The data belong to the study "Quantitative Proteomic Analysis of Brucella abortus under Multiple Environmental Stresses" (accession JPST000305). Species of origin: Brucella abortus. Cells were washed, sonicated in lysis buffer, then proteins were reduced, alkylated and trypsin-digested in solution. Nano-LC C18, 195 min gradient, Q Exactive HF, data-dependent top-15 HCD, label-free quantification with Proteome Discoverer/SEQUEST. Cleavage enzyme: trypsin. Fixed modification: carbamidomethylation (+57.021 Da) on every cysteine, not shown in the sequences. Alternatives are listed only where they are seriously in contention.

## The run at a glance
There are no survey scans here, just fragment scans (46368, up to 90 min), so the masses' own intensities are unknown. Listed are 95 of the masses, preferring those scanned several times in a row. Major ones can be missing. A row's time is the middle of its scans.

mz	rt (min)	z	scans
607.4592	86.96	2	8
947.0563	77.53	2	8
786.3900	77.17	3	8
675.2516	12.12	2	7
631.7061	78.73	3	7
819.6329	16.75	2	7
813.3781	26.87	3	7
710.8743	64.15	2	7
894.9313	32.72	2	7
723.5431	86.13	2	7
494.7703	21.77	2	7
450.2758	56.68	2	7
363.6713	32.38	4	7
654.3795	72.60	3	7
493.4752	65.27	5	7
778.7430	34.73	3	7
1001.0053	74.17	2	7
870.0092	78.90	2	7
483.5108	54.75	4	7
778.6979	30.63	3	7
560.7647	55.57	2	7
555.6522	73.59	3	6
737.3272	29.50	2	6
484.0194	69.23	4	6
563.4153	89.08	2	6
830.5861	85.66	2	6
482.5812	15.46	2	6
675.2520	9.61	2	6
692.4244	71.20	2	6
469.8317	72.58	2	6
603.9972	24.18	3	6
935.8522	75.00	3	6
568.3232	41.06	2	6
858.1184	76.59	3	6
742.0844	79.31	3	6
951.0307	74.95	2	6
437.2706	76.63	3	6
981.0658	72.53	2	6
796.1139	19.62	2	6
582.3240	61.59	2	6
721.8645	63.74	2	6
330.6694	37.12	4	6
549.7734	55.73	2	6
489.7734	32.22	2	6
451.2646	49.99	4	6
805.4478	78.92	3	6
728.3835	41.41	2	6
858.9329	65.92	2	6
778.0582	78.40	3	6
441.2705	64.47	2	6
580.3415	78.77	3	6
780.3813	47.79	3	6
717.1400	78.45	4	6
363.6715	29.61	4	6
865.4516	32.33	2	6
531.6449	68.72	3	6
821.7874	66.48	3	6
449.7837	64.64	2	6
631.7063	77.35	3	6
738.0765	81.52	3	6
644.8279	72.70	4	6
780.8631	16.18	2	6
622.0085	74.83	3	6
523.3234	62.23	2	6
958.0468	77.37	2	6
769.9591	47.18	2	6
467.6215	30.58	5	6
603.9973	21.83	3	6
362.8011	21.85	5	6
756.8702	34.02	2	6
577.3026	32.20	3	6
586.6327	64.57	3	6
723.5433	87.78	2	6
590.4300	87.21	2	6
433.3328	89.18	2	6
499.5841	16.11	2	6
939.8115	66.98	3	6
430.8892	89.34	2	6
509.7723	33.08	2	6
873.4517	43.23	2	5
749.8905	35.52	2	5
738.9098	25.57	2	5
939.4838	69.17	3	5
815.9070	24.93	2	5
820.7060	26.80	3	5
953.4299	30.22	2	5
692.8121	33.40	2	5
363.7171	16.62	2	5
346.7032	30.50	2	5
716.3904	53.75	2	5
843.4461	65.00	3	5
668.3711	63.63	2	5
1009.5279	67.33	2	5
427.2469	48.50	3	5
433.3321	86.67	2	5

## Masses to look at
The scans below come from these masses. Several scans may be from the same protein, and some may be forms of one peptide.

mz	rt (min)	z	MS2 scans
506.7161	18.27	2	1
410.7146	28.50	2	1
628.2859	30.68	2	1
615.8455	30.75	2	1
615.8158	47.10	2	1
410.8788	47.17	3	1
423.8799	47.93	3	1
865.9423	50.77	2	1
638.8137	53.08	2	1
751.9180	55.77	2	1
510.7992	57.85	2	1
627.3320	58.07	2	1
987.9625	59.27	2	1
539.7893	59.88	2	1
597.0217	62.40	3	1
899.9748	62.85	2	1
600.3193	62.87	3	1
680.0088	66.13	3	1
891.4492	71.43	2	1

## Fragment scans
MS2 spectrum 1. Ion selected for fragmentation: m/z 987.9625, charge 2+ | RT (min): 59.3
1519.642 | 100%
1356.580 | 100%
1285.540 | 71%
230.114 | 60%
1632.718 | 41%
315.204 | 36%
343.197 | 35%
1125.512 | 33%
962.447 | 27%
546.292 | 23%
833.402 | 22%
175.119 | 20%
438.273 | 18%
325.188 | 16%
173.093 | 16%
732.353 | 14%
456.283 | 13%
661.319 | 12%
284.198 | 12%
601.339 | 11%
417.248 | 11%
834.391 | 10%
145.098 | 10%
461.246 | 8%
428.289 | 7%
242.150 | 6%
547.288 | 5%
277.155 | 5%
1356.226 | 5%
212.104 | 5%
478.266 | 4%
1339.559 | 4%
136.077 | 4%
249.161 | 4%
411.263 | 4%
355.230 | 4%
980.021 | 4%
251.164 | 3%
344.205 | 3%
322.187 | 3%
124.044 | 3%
Labelled peaks: 175.119 = y1 +R, 417.248 = y3 +LE, 546.292 = y4 +E, 661.319 = y5 +D, 732.353 = y6 +A, 833.402 = y7 +T, 962.447 = y8 +E, 1125.512 = y9 +Y, 1285.540 = y10 +C, 1356.580 = y11 +A, 1519.642 = y12 +Y, 1632.718 = y13 +L, 173.093 = b2 +TA, 230.114 = b3 +G, 343.197 = b4 +L, 456.283 = b5 +L, 1339.559 = y11-NH3, 212.104 = b3-H2O, 325.188 = b4-H2O, 438.273 = b5-H2O, 601.339 = b6-H2O, 145.098 = a2, 315.204 = a4, 428.289 = a5, 242.150 = internal AGL, 249.161 = internal LY-CO, 277.155 = internal LY, 284.198 = internal GLL, 136.077 = imm(Y)
Best candidate: TAGLLYACYETADELER (prob. 99%)

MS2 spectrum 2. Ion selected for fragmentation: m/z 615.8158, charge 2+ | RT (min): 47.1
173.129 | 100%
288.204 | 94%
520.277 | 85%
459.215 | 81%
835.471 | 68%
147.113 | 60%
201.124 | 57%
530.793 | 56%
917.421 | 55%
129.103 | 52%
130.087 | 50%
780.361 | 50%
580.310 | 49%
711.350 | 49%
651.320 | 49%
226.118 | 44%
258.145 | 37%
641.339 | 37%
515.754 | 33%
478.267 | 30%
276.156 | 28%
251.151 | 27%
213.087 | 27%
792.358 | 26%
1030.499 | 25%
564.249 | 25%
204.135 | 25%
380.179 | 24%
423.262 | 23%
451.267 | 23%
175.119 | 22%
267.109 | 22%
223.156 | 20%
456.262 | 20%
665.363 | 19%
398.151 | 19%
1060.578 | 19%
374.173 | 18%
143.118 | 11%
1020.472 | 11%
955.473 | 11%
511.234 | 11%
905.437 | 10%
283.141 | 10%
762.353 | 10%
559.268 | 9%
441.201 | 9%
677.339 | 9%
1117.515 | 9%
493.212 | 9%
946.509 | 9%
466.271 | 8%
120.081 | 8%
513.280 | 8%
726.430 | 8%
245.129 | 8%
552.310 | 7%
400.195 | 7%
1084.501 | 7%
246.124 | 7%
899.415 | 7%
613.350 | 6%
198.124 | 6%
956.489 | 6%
Labelled peaks: 147.113 = y1 +K, 276.156 = y2 +E, 520.277 = y4 +PF, 651.320 = y5 +M, 780.361 = y6 +E, 917.421 = y7 +H, 459.215 = y7²⁺, 1030.499 = y8 +L, 515.754 = y8²⁺, 201.124 = b2 +SL, 451.267 = b4 +LH, 580.310 = b5 +E, 711.350 = b6 +M, 955.473 = b8 +PF, 129.103 = y1-H2O, 130.087 = y1-NH3, 258.145 = y2-H2O, 762.353 = y6-H2O, 899.415 = y7-H2O, 173.129 = a2, 223.156 = internal LH-CO, 245.129 = internal PF, 251.151 = internal LH, 267.109 = internal HE, 374.173 = internal PFE, 398.151 = internal HEM, 511.234 = internal LHEM, 120.081 = imm(F)
Best candidate: SLLHEMPFEK (prob. 99%)
Probably mixed in: IPDIDIAACDK (2+), giving 493.212 = y4, 564.249 = y5, 792.358 = y7, 905.437 = y8, 1020.472 = y9, 1084.501 = b10, 1117.515 = y10

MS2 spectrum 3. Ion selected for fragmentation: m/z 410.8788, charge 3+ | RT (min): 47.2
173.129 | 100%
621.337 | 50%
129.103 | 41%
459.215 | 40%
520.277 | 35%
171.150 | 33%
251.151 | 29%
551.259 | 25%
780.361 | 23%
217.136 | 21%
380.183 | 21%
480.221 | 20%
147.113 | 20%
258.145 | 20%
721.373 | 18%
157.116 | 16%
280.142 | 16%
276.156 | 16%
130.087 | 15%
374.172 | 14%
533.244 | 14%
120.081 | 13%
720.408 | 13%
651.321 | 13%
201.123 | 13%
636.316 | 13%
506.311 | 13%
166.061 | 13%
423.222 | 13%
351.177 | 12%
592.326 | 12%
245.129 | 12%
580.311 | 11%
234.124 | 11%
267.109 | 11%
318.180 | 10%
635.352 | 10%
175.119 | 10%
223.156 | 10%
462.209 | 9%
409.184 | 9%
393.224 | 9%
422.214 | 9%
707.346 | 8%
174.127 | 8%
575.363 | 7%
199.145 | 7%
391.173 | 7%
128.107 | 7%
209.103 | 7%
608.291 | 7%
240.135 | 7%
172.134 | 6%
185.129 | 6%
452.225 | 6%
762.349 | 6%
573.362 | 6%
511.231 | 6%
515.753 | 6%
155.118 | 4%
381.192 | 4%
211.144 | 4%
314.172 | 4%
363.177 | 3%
Same neutral mass as scan 2, at another charge and at about the same time. The peaks in common include that scan's b5, y1, y2, y4, y5, y6, y7²⁺ and y8²⁺.
Labelled peaks: 147.113 = y1 +K, 276.156 = y2 +E, 423.222 = y3 +F, 520.277 = y4 +P, 651.321 = y5 +M, 780.361 = y6 +E, 459.215 = y7²⁺ +H, 515.753 = y8²⁺ +L, 201.123 = b2 +SL, 580.311 = b5 +LHE, 129.103 = y1-H2O, 130.087 = y1-NH3, 258.145 = y2-H2O, 762.349 = y6-H2O, 217.136 = b4-H2O²⁺, 173.129 = a2, 374.172 = internal PFE, 511.231 = internal LHEM, 120.081 = imm(F)
Best candidate: SLLHEMPFEK (prob. 99%)

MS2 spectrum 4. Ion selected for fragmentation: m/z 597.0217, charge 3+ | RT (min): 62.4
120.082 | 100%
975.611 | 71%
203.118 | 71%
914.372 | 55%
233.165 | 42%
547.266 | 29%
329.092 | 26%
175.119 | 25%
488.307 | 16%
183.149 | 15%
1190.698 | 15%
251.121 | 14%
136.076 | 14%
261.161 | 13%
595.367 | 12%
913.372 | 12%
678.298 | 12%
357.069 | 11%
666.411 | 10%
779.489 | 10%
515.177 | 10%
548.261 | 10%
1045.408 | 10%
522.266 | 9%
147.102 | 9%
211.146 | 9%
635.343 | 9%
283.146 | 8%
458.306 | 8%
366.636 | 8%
Labelled peaks: 175.119 = y1 +R, 458.306 = y4 +VIA, 595.367 = y5 +H, 666.411 = y6 +A, 779.489 = y7 +I, 975.611 = y9 +PV, 488.307 = y9²⁺, 1190.698 = y12 +GSA, 261.161 = b2 +FL, 233.165 = a2, 183.149 = internal PL-CO, 211.146 = internal PL, 120.082 = imm(F)
Best candidate: FLQPLGSAPVIAHVIAR (prob. 99%)

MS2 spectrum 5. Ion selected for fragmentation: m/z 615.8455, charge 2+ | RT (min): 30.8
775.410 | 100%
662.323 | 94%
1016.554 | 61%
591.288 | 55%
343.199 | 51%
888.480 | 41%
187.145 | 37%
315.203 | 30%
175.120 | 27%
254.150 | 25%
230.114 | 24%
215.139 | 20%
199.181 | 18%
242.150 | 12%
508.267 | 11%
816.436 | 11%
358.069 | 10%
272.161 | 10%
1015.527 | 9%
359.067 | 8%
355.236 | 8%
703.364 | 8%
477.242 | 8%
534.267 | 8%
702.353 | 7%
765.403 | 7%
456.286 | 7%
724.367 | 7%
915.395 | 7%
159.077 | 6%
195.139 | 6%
Labelled peaks: 175.120 = y1 +R, 477.242 = y4 +QSS, 534.267 = y5 +G, 591.288 = y6 +G, 662.323 = y7 +A, 775.410 = y8 +I, 888.480 = y9 +I, 1016.554 = y11 +GA, 215.139 = b2 +IT, 272.161 = b3 +G, 343.199 = b4 +A, 456.286 = b5 +I, 254.150 = b3-H2O, 187.145 = a2, 315.203 = a4, 159.077 = internal TG, 230.114 = internal TGA, 242.150 = internal GAI, 355.236 = internal GAII
Best candidate: ITGAIIAGGQSSR (prob. 99%)

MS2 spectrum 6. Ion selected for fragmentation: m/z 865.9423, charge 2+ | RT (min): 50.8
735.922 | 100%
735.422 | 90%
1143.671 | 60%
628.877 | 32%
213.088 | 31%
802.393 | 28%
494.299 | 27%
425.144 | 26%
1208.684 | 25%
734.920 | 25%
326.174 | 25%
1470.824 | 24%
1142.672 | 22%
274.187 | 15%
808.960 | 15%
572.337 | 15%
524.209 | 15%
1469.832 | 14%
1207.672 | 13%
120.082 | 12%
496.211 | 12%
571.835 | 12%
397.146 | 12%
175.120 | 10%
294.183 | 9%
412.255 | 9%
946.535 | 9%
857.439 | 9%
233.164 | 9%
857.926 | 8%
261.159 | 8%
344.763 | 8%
Labelled peaks: 294.183 = y2 +FK, 494.299 = y4 +SI, 1207.672 = y11, 425.144 = b4, 524.209 = b5 +V, 397.146 = a4, 857.439 = parent-NH3²⁺, 120.082 = imm(F)
Best candidate: GDDHVTNTGVQISIFK (prob. 85%)

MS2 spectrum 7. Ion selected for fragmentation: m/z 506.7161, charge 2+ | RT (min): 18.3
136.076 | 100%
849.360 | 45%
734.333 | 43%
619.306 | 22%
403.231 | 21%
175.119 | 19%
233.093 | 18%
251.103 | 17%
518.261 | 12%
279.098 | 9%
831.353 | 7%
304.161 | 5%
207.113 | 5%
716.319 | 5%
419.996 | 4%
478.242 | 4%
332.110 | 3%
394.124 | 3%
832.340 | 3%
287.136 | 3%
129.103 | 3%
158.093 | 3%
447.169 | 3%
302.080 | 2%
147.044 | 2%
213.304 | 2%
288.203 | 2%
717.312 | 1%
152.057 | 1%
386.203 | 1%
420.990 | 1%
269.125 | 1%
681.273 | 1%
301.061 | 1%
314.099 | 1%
Labelled peaks: 175.119 = y1 +R, 304.161 = y2 +E, 403.231 = y3 +V, 518.261 = y4 +D, 619.306 = y5 +T, 734.333 = y6 +D, 849.360 = y7 +D, 279.098 = b2 +YD, 394.124 = b3 +D, 158.093 = y1-NH3, 287.136 = y2-NH3, 386.203 = y3-NH3, 716.319 = y6-H2O, 717.312 = y6-NH3, 831.353 = y7-H2O, 832.340 = y7-NH3, 251.103 = a2, 314.099 = internal DDT-H2O, 332.110 = internal DDT, 136.076 = imm(Y)
Best candidate: YDDTDVER (prob. 99%)

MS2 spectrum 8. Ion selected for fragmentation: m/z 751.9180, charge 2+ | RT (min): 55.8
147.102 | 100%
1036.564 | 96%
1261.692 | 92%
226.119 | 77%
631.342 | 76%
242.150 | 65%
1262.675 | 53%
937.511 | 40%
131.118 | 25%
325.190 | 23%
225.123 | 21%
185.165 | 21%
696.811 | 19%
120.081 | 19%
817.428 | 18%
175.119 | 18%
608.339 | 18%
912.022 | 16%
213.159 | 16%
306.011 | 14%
Labelled peaks: 608.339 = y5, 1036.564 = y9, 631.342 = y11²⁺ +PQ, 242.150 = b2 +LQ, 225.123 = b2-NH3, 226.119 = internal QP, 120.081 = imm(F)
Best candidate: LQPQVDTLFINSK (prob. 90%)

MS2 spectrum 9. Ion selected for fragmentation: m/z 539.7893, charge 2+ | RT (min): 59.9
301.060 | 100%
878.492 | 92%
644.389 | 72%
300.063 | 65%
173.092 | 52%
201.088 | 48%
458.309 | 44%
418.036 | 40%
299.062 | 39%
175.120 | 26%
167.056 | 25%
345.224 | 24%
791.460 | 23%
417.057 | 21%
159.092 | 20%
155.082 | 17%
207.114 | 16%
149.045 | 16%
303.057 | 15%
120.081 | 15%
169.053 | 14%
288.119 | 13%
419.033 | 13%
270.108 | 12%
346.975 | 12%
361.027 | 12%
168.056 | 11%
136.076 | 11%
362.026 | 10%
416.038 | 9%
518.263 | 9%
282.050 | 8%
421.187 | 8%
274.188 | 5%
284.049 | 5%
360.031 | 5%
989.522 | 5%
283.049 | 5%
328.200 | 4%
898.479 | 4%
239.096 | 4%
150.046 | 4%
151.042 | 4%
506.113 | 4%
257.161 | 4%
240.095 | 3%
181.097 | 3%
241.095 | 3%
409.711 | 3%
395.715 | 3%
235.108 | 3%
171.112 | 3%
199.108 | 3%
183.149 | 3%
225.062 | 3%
Labelled peaks: 175.120 = y1 +R, 274.188 = y2 +V, 345.224 = y3 +A, 458.309 = y4 +L, 644.389 = y5 +W, 791.460 = y6 +F, 878.492 = y7 +S, 201.088 = b2 +AE, 288.119 = b3 +S, 257.161 = y2-NH3, 328.200 = y3-NH3, 989.522 = y8-H2O, 270.108 = b3-H2O, 173.092 = a2, 171.112 = internal AV, 207.114 = internal SF-CO, 235.108 = internal SF, 421.187 = internal SFW, 120.081 = imm(F), 159.092 = imm(W)
Best candidate: AESFWLAVR (prob. 99%)

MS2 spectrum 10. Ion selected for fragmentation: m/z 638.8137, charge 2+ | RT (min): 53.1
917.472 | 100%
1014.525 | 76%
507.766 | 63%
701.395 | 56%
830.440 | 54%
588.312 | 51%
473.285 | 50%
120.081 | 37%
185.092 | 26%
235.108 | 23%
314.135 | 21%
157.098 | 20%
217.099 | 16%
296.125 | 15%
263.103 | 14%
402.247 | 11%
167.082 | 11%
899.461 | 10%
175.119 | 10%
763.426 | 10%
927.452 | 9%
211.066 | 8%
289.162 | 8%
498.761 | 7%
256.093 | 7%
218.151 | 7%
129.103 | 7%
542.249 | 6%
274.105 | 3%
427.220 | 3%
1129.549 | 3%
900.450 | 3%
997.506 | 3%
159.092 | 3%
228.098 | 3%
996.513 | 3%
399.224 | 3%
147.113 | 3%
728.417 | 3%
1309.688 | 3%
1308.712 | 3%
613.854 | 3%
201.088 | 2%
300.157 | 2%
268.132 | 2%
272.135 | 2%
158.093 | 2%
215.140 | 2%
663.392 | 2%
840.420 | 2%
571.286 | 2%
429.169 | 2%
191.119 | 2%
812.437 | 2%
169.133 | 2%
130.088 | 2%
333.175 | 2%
Labelled peaks: 175.119 = y1 +R, 289.162 = y2 +N, 402.247 = y3 +L, 473.285 = y4 +A, 588.312 = y5 +D, 701.395 = y6 +L, 830.440 = y7 +E, 917.472 = y8 +S, 1014.525 = y9 +P, 507.766 = y9²⁺, 1129.549 = y10 +D, 263.103 = b2 +FD, 158.093 = y1-NH3, 272.135 = y2-NH3, 571.286 = y5-NH3, 899.461 = y8-H2O, 900.450 = y8-NH3, 996.513 = y9-H2O, 997.506 = y9-NH3, 498.761 = y9-H2O²⁺, 235.108 = a2, 157.098 = internal PS-CO, 167.082 = internal PS-H2O, 185.092 = internal PS, 296.125 = internal PSE-H2O, 300.157 = internal LDA, 314.135 = internal PSE, 427.220 = internal PSEL, 542.249 = internal PSELD, 120.081 = imm(F)
Best candidate: FDPSELDALNR (prob. 99%)

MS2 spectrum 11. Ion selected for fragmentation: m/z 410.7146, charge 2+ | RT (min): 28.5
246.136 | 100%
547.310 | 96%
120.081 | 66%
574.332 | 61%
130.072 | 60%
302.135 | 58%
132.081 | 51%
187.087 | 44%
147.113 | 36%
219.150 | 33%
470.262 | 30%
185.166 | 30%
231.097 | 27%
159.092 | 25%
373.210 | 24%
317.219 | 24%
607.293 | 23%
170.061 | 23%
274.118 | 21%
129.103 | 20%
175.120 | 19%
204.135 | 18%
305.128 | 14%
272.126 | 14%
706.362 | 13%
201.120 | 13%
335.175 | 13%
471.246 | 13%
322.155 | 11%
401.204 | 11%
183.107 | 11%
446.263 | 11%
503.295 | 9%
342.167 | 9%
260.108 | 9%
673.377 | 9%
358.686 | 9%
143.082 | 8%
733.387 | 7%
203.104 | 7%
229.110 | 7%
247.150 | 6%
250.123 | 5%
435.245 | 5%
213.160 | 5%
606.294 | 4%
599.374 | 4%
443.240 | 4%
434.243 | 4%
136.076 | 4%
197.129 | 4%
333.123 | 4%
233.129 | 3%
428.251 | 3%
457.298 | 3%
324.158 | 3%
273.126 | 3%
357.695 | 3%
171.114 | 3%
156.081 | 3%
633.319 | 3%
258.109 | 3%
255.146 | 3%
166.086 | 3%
Labelled peaks: 147.113 = y1 +K, 317.219 = y3 +AV, 446.263 = y4 +E, 547.310 = y5 +T, 733.387 = y6 +W, 274.118 = b2 +SW, 129.103 = y1-H2O, 428.251 = y4-H2O, 358.686 = y6-NH3²⁺, 159.092 = imm(W)
Best candidate: SWTEAVK (prob. 98%)

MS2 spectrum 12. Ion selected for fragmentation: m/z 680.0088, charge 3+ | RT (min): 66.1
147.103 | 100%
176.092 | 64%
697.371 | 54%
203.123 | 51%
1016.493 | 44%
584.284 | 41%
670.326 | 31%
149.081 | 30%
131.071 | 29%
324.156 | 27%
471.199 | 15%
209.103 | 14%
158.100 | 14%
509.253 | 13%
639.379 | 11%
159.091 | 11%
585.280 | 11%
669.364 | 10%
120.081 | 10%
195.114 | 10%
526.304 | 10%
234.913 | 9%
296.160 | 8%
Labelled peaks: 1016.493 = y8, 670.326 = y11²⁺ +PPE, 209.103 = b2 +HA, 471.199 = b4 +FD, 584.284 = b5 +L, 697.371 = b6 +L, 324.156 = internal PPE, 120.081 = imm(F), 159.091 = imm(W)
Best candidate: HAFDLLPPEPWNGQTWK selected as M+2 (prob. 90%)

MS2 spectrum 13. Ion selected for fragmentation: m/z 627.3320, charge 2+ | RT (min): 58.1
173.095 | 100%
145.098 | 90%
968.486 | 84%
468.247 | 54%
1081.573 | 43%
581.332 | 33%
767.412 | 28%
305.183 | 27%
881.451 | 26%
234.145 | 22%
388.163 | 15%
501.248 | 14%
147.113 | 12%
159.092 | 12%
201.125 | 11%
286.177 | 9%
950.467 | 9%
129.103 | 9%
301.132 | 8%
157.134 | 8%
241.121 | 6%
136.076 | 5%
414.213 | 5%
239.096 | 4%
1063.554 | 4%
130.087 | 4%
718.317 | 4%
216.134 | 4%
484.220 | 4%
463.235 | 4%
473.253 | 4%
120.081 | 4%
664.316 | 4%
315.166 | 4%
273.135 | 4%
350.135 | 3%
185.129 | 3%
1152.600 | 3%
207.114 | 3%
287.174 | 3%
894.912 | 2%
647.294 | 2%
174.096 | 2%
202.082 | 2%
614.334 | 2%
Labelled peaks: 147.113 = y1 +K, 234.145 = y2 +S, 305.183 = y3 +A, 468.247 = y4 +Y, 581.332 = y5 +L, 767.412 = y6 +W, 881.451 = y7 +N, 968.486 = y8 +S, 1081.573 = y9 +L, 1152.600 = y10 +A, 173.095 = b2 +TA, 286.177 = b3 +L, 129.103 = y1-H2O, 130.087 = y1-NH3, 216.134 = y2-H2O, 287.174 = y3-H2O, 1063.554 = y9-H2O, 145.098 = a2, 157.134 = internal AL-CO, 185.129 = internal AL, 201.125 = internal LS, 202.082 = internal SN, 273.135 = internal NW-CO, 301.132 = internal NW, 315.166 = internal LSN, 388.163 = internal SNW, 414.213 = internal NWL, 463.235 = internal WLY, 501.248 = internal LSNW, 136.076 = imm(Y), 159.092 = imm(W)
Best candidate: TALSNWLYASK (prob. 99%)

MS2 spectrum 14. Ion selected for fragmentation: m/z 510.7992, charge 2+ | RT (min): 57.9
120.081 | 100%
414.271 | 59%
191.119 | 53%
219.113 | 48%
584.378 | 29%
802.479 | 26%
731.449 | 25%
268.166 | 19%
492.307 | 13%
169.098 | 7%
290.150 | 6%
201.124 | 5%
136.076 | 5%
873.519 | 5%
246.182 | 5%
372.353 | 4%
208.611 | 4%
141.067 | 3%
Labelled peaks: 246.182 = y2 +VK, 414.271 = y4 +PA, 584.378 = y6 +GL, 731.449 = y7 +F, 802.479 = y8 +A, 873.519 = y9 +A, 219.113 = b2 +FA, 290.150 = b3 +A, 191.119 = a2, 169.098 = internal PA, 268.166 = internal GLP, 120.081 = imm(F)
Best candidate: FAAFGLPAVK (prob. 99%)

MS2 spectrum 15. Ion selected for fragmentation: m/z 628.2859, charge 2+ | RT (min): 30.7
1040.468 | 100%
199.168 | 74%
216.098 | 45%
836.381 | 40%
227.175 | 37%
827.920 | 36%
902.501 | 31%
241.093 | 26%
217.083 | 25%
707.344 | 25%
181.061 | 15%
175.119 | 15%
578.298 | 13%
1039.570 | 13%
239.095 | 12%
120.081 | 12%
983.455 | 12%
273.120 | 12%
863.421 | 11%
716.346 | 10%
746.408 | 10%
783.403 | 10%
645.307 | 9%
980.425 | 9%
Labelled peaks: 578.298 = y5, 707.344 = y6 +E, 836.381 = y7 +E, 983.455 = y8 +F, 1040.468 = y9 +G, 216.098 = b2 +SQ, 273.120 = b3 +G, 120.081 = imm(F)
Best candidate: SQGFEECGTLK (prob. 99%)

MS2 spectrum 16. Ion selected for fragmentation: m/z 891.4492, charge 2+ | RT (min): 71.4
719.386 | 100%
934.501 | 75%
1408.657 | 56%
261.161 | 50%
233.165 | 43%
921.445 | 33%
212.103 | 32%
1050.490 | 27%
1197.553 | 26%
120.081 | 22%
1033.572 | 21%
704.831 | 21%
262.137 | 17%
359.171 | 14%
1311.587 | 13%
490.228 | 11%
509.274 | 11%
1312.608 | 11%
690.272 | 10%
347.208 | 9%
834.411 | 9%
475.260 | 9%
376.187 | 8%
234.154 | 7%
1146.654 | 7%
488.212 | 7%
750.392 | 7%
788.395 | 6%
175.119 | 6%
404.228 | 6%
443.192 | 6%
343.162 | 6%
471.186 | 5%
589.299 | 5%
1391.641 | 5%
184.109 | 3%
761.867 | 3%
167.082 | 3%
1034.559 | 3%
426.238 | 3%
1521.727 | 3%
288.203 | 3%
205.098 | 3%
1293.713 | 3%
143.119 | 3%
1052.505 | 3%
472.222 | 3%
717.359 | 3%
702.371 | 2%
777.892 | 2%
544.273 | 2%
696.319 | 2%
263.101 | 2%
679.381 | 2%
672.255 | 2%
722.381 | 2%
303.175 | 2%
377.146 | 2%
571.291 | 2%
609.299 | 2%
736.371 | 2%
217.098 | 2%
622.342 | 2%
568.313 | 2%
Labelled peaks: 175.119 = y1 +R, 303.175 = y2 +Q, 404.228 = y3 +T, 475.260 = y4 +A, 622.342 = y5 +F, 719.386 = y6 +P, 834.411 = y7 +D, 921.445 = y8 +S, 1050.490 = y9 +E, 1197.553 = y10 +F, 1311.587 = y11 +N, 1408.657 = y12 +P, 704.831 = y12²⁺, 1521.727 = y13 +L, 261.161 = b2 +FL, 702.371 = y6-NH3, 1391.641 = y12-NH3, 696.319 = y12-NH3²⁺, 568.313 = b5-NH3, 233.165 = a2, 184.109 = internal PN-CO, 212.103 = internal PN, 359.171 = internal PNF, 488.212 = internal PNFE, 690.272 = internal PNFESD, 120.081 = imm(F)
Best candidate: FLLPNFESDPFATQR (prob. 99%)

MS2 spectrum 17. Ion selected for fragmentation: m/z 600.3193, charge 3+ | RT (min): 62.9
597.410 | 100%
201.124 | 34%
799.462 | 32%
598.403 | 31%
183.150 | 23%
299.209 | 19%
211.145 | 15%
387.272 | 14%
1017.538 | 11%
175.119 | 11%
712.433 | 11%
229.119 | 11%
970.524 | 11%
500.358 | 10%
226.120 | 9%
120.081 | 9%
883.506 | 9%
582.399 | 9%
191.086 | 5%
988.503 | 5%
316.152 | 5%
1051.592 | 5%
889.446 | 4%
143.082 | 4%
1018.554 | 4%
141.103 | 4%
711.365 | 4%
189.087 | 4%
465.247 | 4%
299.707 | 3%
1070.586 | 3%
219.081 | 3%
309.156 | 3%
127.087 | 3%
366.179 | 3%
Labelled peaks: 175.119 = y1 +R, 387.272 = y3 +LV, 500.358 = y4 +I, 597.410 = y5 +P, 299.209 = y5²⁺, 712.433 = y6 +D, 799.462 = y7 +S, 1017.538 = y9 +SM, 711.365 = b7, 1070.586 = y10-H2O, 366.179 = b4-H2O, 465.247 = b5-H2O, 127.087 = a2, 183.150 = internal PI-CO, 191.086 = internal SM-CO, 201.124 = internal TV, 211.145 = internal PI, 219.081 = internal SM, 226.120 = internal PQ, 229.119 = internal DL, 316.152 = internal TVD
Best candidate: GPQTVDLASMSDPILVR (prob. 99%)

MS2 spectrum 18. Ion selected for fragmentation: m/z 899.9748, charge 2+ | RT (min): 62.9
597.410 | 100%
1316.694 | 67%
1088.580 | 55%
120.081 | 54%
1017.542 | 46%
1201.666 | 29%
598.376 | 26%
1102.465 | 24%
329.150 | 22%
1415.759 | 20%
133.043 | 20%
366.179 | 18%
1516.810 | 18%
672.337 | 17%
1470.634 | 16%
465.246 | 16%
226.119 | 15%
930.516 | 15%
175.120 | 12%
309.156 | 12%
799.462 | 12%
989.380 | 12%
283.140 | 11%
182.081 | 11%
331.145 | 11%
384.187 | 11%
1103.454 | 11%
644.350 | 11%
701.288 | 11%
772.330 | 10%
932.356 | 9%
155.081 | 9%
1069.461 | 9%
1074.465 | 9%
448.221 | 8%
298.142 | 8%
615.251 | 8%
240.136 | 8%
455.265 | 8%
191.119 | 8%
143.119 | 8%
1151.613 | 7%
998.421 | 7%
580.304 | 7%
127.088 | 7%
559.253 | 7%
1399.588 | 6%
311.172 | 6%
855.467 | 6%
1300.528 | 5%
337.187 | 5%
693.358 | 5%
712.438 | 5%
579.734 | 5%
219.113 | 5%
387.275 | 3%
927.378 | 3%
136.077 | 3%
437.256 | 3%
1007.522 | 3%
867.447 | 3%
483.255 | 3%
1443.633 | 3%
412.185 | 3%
Same neutral mass as scan 17, in a different charge state and at about the same time. Recurring here: scan 17's y1, y3, y5, y6, y7 and y9.
Labelled peaks: 175.120 = y1 +R, 387.275 = y3 +LV, 597.410 = y5 +PI, 712.438 = y6 +D, 799.462 = y7 +S, 930.516 = y8 +M, 1017.542 = y9 +S, 1088.580 = y10 +A, 1201.666 = y11 +L, 1316.694 = y12 +D, 1415.759 = y13 +V, 1516.810 = y14 +T, 155.081 = b2 +GP, 283.140 = b3 +Q, 384.187 = b4 +T, 483.255 = b5 +V, 366.179 = b4-H2O, 465.246 = b5-H2O, 693.358 = b7-H2O, 127.088 = a2, 455.265 = a5, 226.119 = internal PQ
Best candidate: GPQTVDLASMSDPILVR (prob. 99%)

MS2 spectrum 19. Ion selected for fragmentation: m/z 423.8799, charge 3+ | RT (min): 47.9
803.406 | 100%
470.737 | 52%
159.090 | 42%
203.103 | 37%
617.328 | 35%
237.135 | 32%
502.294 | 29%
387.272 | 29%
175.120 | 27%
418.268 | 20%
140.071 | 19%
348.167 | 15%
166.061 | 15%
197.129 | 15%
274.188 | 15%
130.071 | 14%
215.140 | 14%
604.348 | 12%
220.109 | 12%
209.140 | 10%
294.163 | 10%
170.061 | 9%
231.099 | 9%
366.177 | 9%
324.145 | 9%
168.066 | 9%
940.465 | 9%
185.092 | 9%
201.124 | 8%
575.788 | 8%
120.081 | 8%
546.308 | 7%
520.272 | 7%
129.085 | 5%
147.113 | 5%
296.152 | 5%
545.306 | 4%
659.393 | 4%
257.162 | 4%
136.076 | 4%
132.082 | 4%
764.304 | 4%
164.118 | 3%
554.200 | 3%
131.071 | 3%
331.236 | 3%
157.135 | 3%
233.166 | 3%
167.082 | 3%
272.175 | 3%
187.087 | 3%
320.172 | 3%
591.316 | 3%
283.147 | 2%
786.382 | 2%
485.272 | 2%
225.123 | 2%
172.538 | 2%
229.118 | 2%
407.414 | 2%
Labelled peaks: 175.120 = y1 +R, 274.188 = y2 +V, 387.272 = y3 +L, 617.328 = y5 +DD, 803.406 = y6 +W, 940.465 = y7 +H, 470.737 = y7²⁺, 520.272 = y8²⁺ +V, 231.099 = b2 +TE, 257.162 = y2-NH3, 129.085 = y2-NH3²⁺, 485.272 = y4-NH3, 786.382 = y6-NH3, 575.788 = y9-H2O²⁺, 203.103 = a2, 201.124 = internal EV-CO, 209.140 = internal VH-CO, 229.118 = internal EV, 237.135 = internal VH, 296.152 = internal HW-CO, 324.145 = internal HW, 348.167 = internal EVH-H2O, 366.177 = internal EVH, 554.200 = internal HWDD, 159.090 = imm(W)
Best candidate: TEVHWDDLVR (prob. 99%)

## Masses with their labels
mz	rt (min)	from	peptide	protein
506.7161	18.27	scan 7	YDDTDVER	gltX1
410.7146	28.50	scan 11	SWTEAVK	gltX1
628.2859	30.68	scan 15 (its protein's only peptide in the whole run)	SQGFEECGTLK	Acetyltransferase, GNAT family (Q57BM7) (rests on one peptide)
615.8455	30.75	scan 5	ITGAIIAGGQSSR	mobA
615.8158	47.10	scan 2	SLLHEMPFEK	gltX1
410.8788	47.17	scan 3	SLLHEMPFEK	gltX1
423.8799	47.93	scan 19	TEVHWDDLVR	gltX1
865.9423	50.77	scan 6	GDDHVTNTGVQISIFK	gltX1
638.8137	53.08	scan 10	FDPSELDALNR	gltX1
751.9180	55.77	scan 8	LQPQVDTLFINSK	mobA
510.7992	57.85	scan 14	FAAFGLPAVK	mobA
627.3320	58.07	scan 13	TALSNWLYASK	gltX1
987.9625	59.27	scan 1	TAGLLYACYETADELER	gltX1
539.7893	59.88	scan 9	AESFWLAVR	gltX1
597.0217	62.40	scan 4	FLQPLGSAPVIAHVIAR	mobA
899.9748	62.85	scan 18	GPQTVDLASMSDPILVR	gltX1
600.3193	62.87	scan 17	GPQTVDLASMSDPILVR	gltX1
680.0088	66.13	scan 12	HAFDLLPPEPWNGQTWK selected as M+2	gltX1
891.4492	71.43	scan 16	FLLPNFESDPFATQR	gltX1

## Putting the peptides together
- Scans 1, 2, 3, 6, 7, 9, 10, 11, 12, 13, 16, 17, 18 and 19: 12 peptides of Glutamate--tRNA ligase 1 (gltX1, Q57DB3). These scans cover residues 22-32, 41-48, 90-106, 146-187, 213-228, 311-331, 346-354 and 390-413 of its 457 residues.
- Scans 4, 5, 8 and 14: 4 peptides of Molybdenum cofactor guanylyltransferase (mobA, Q57DG4). These scans cover residues 13-25, 36-65 and 71-80 of its 221 residues.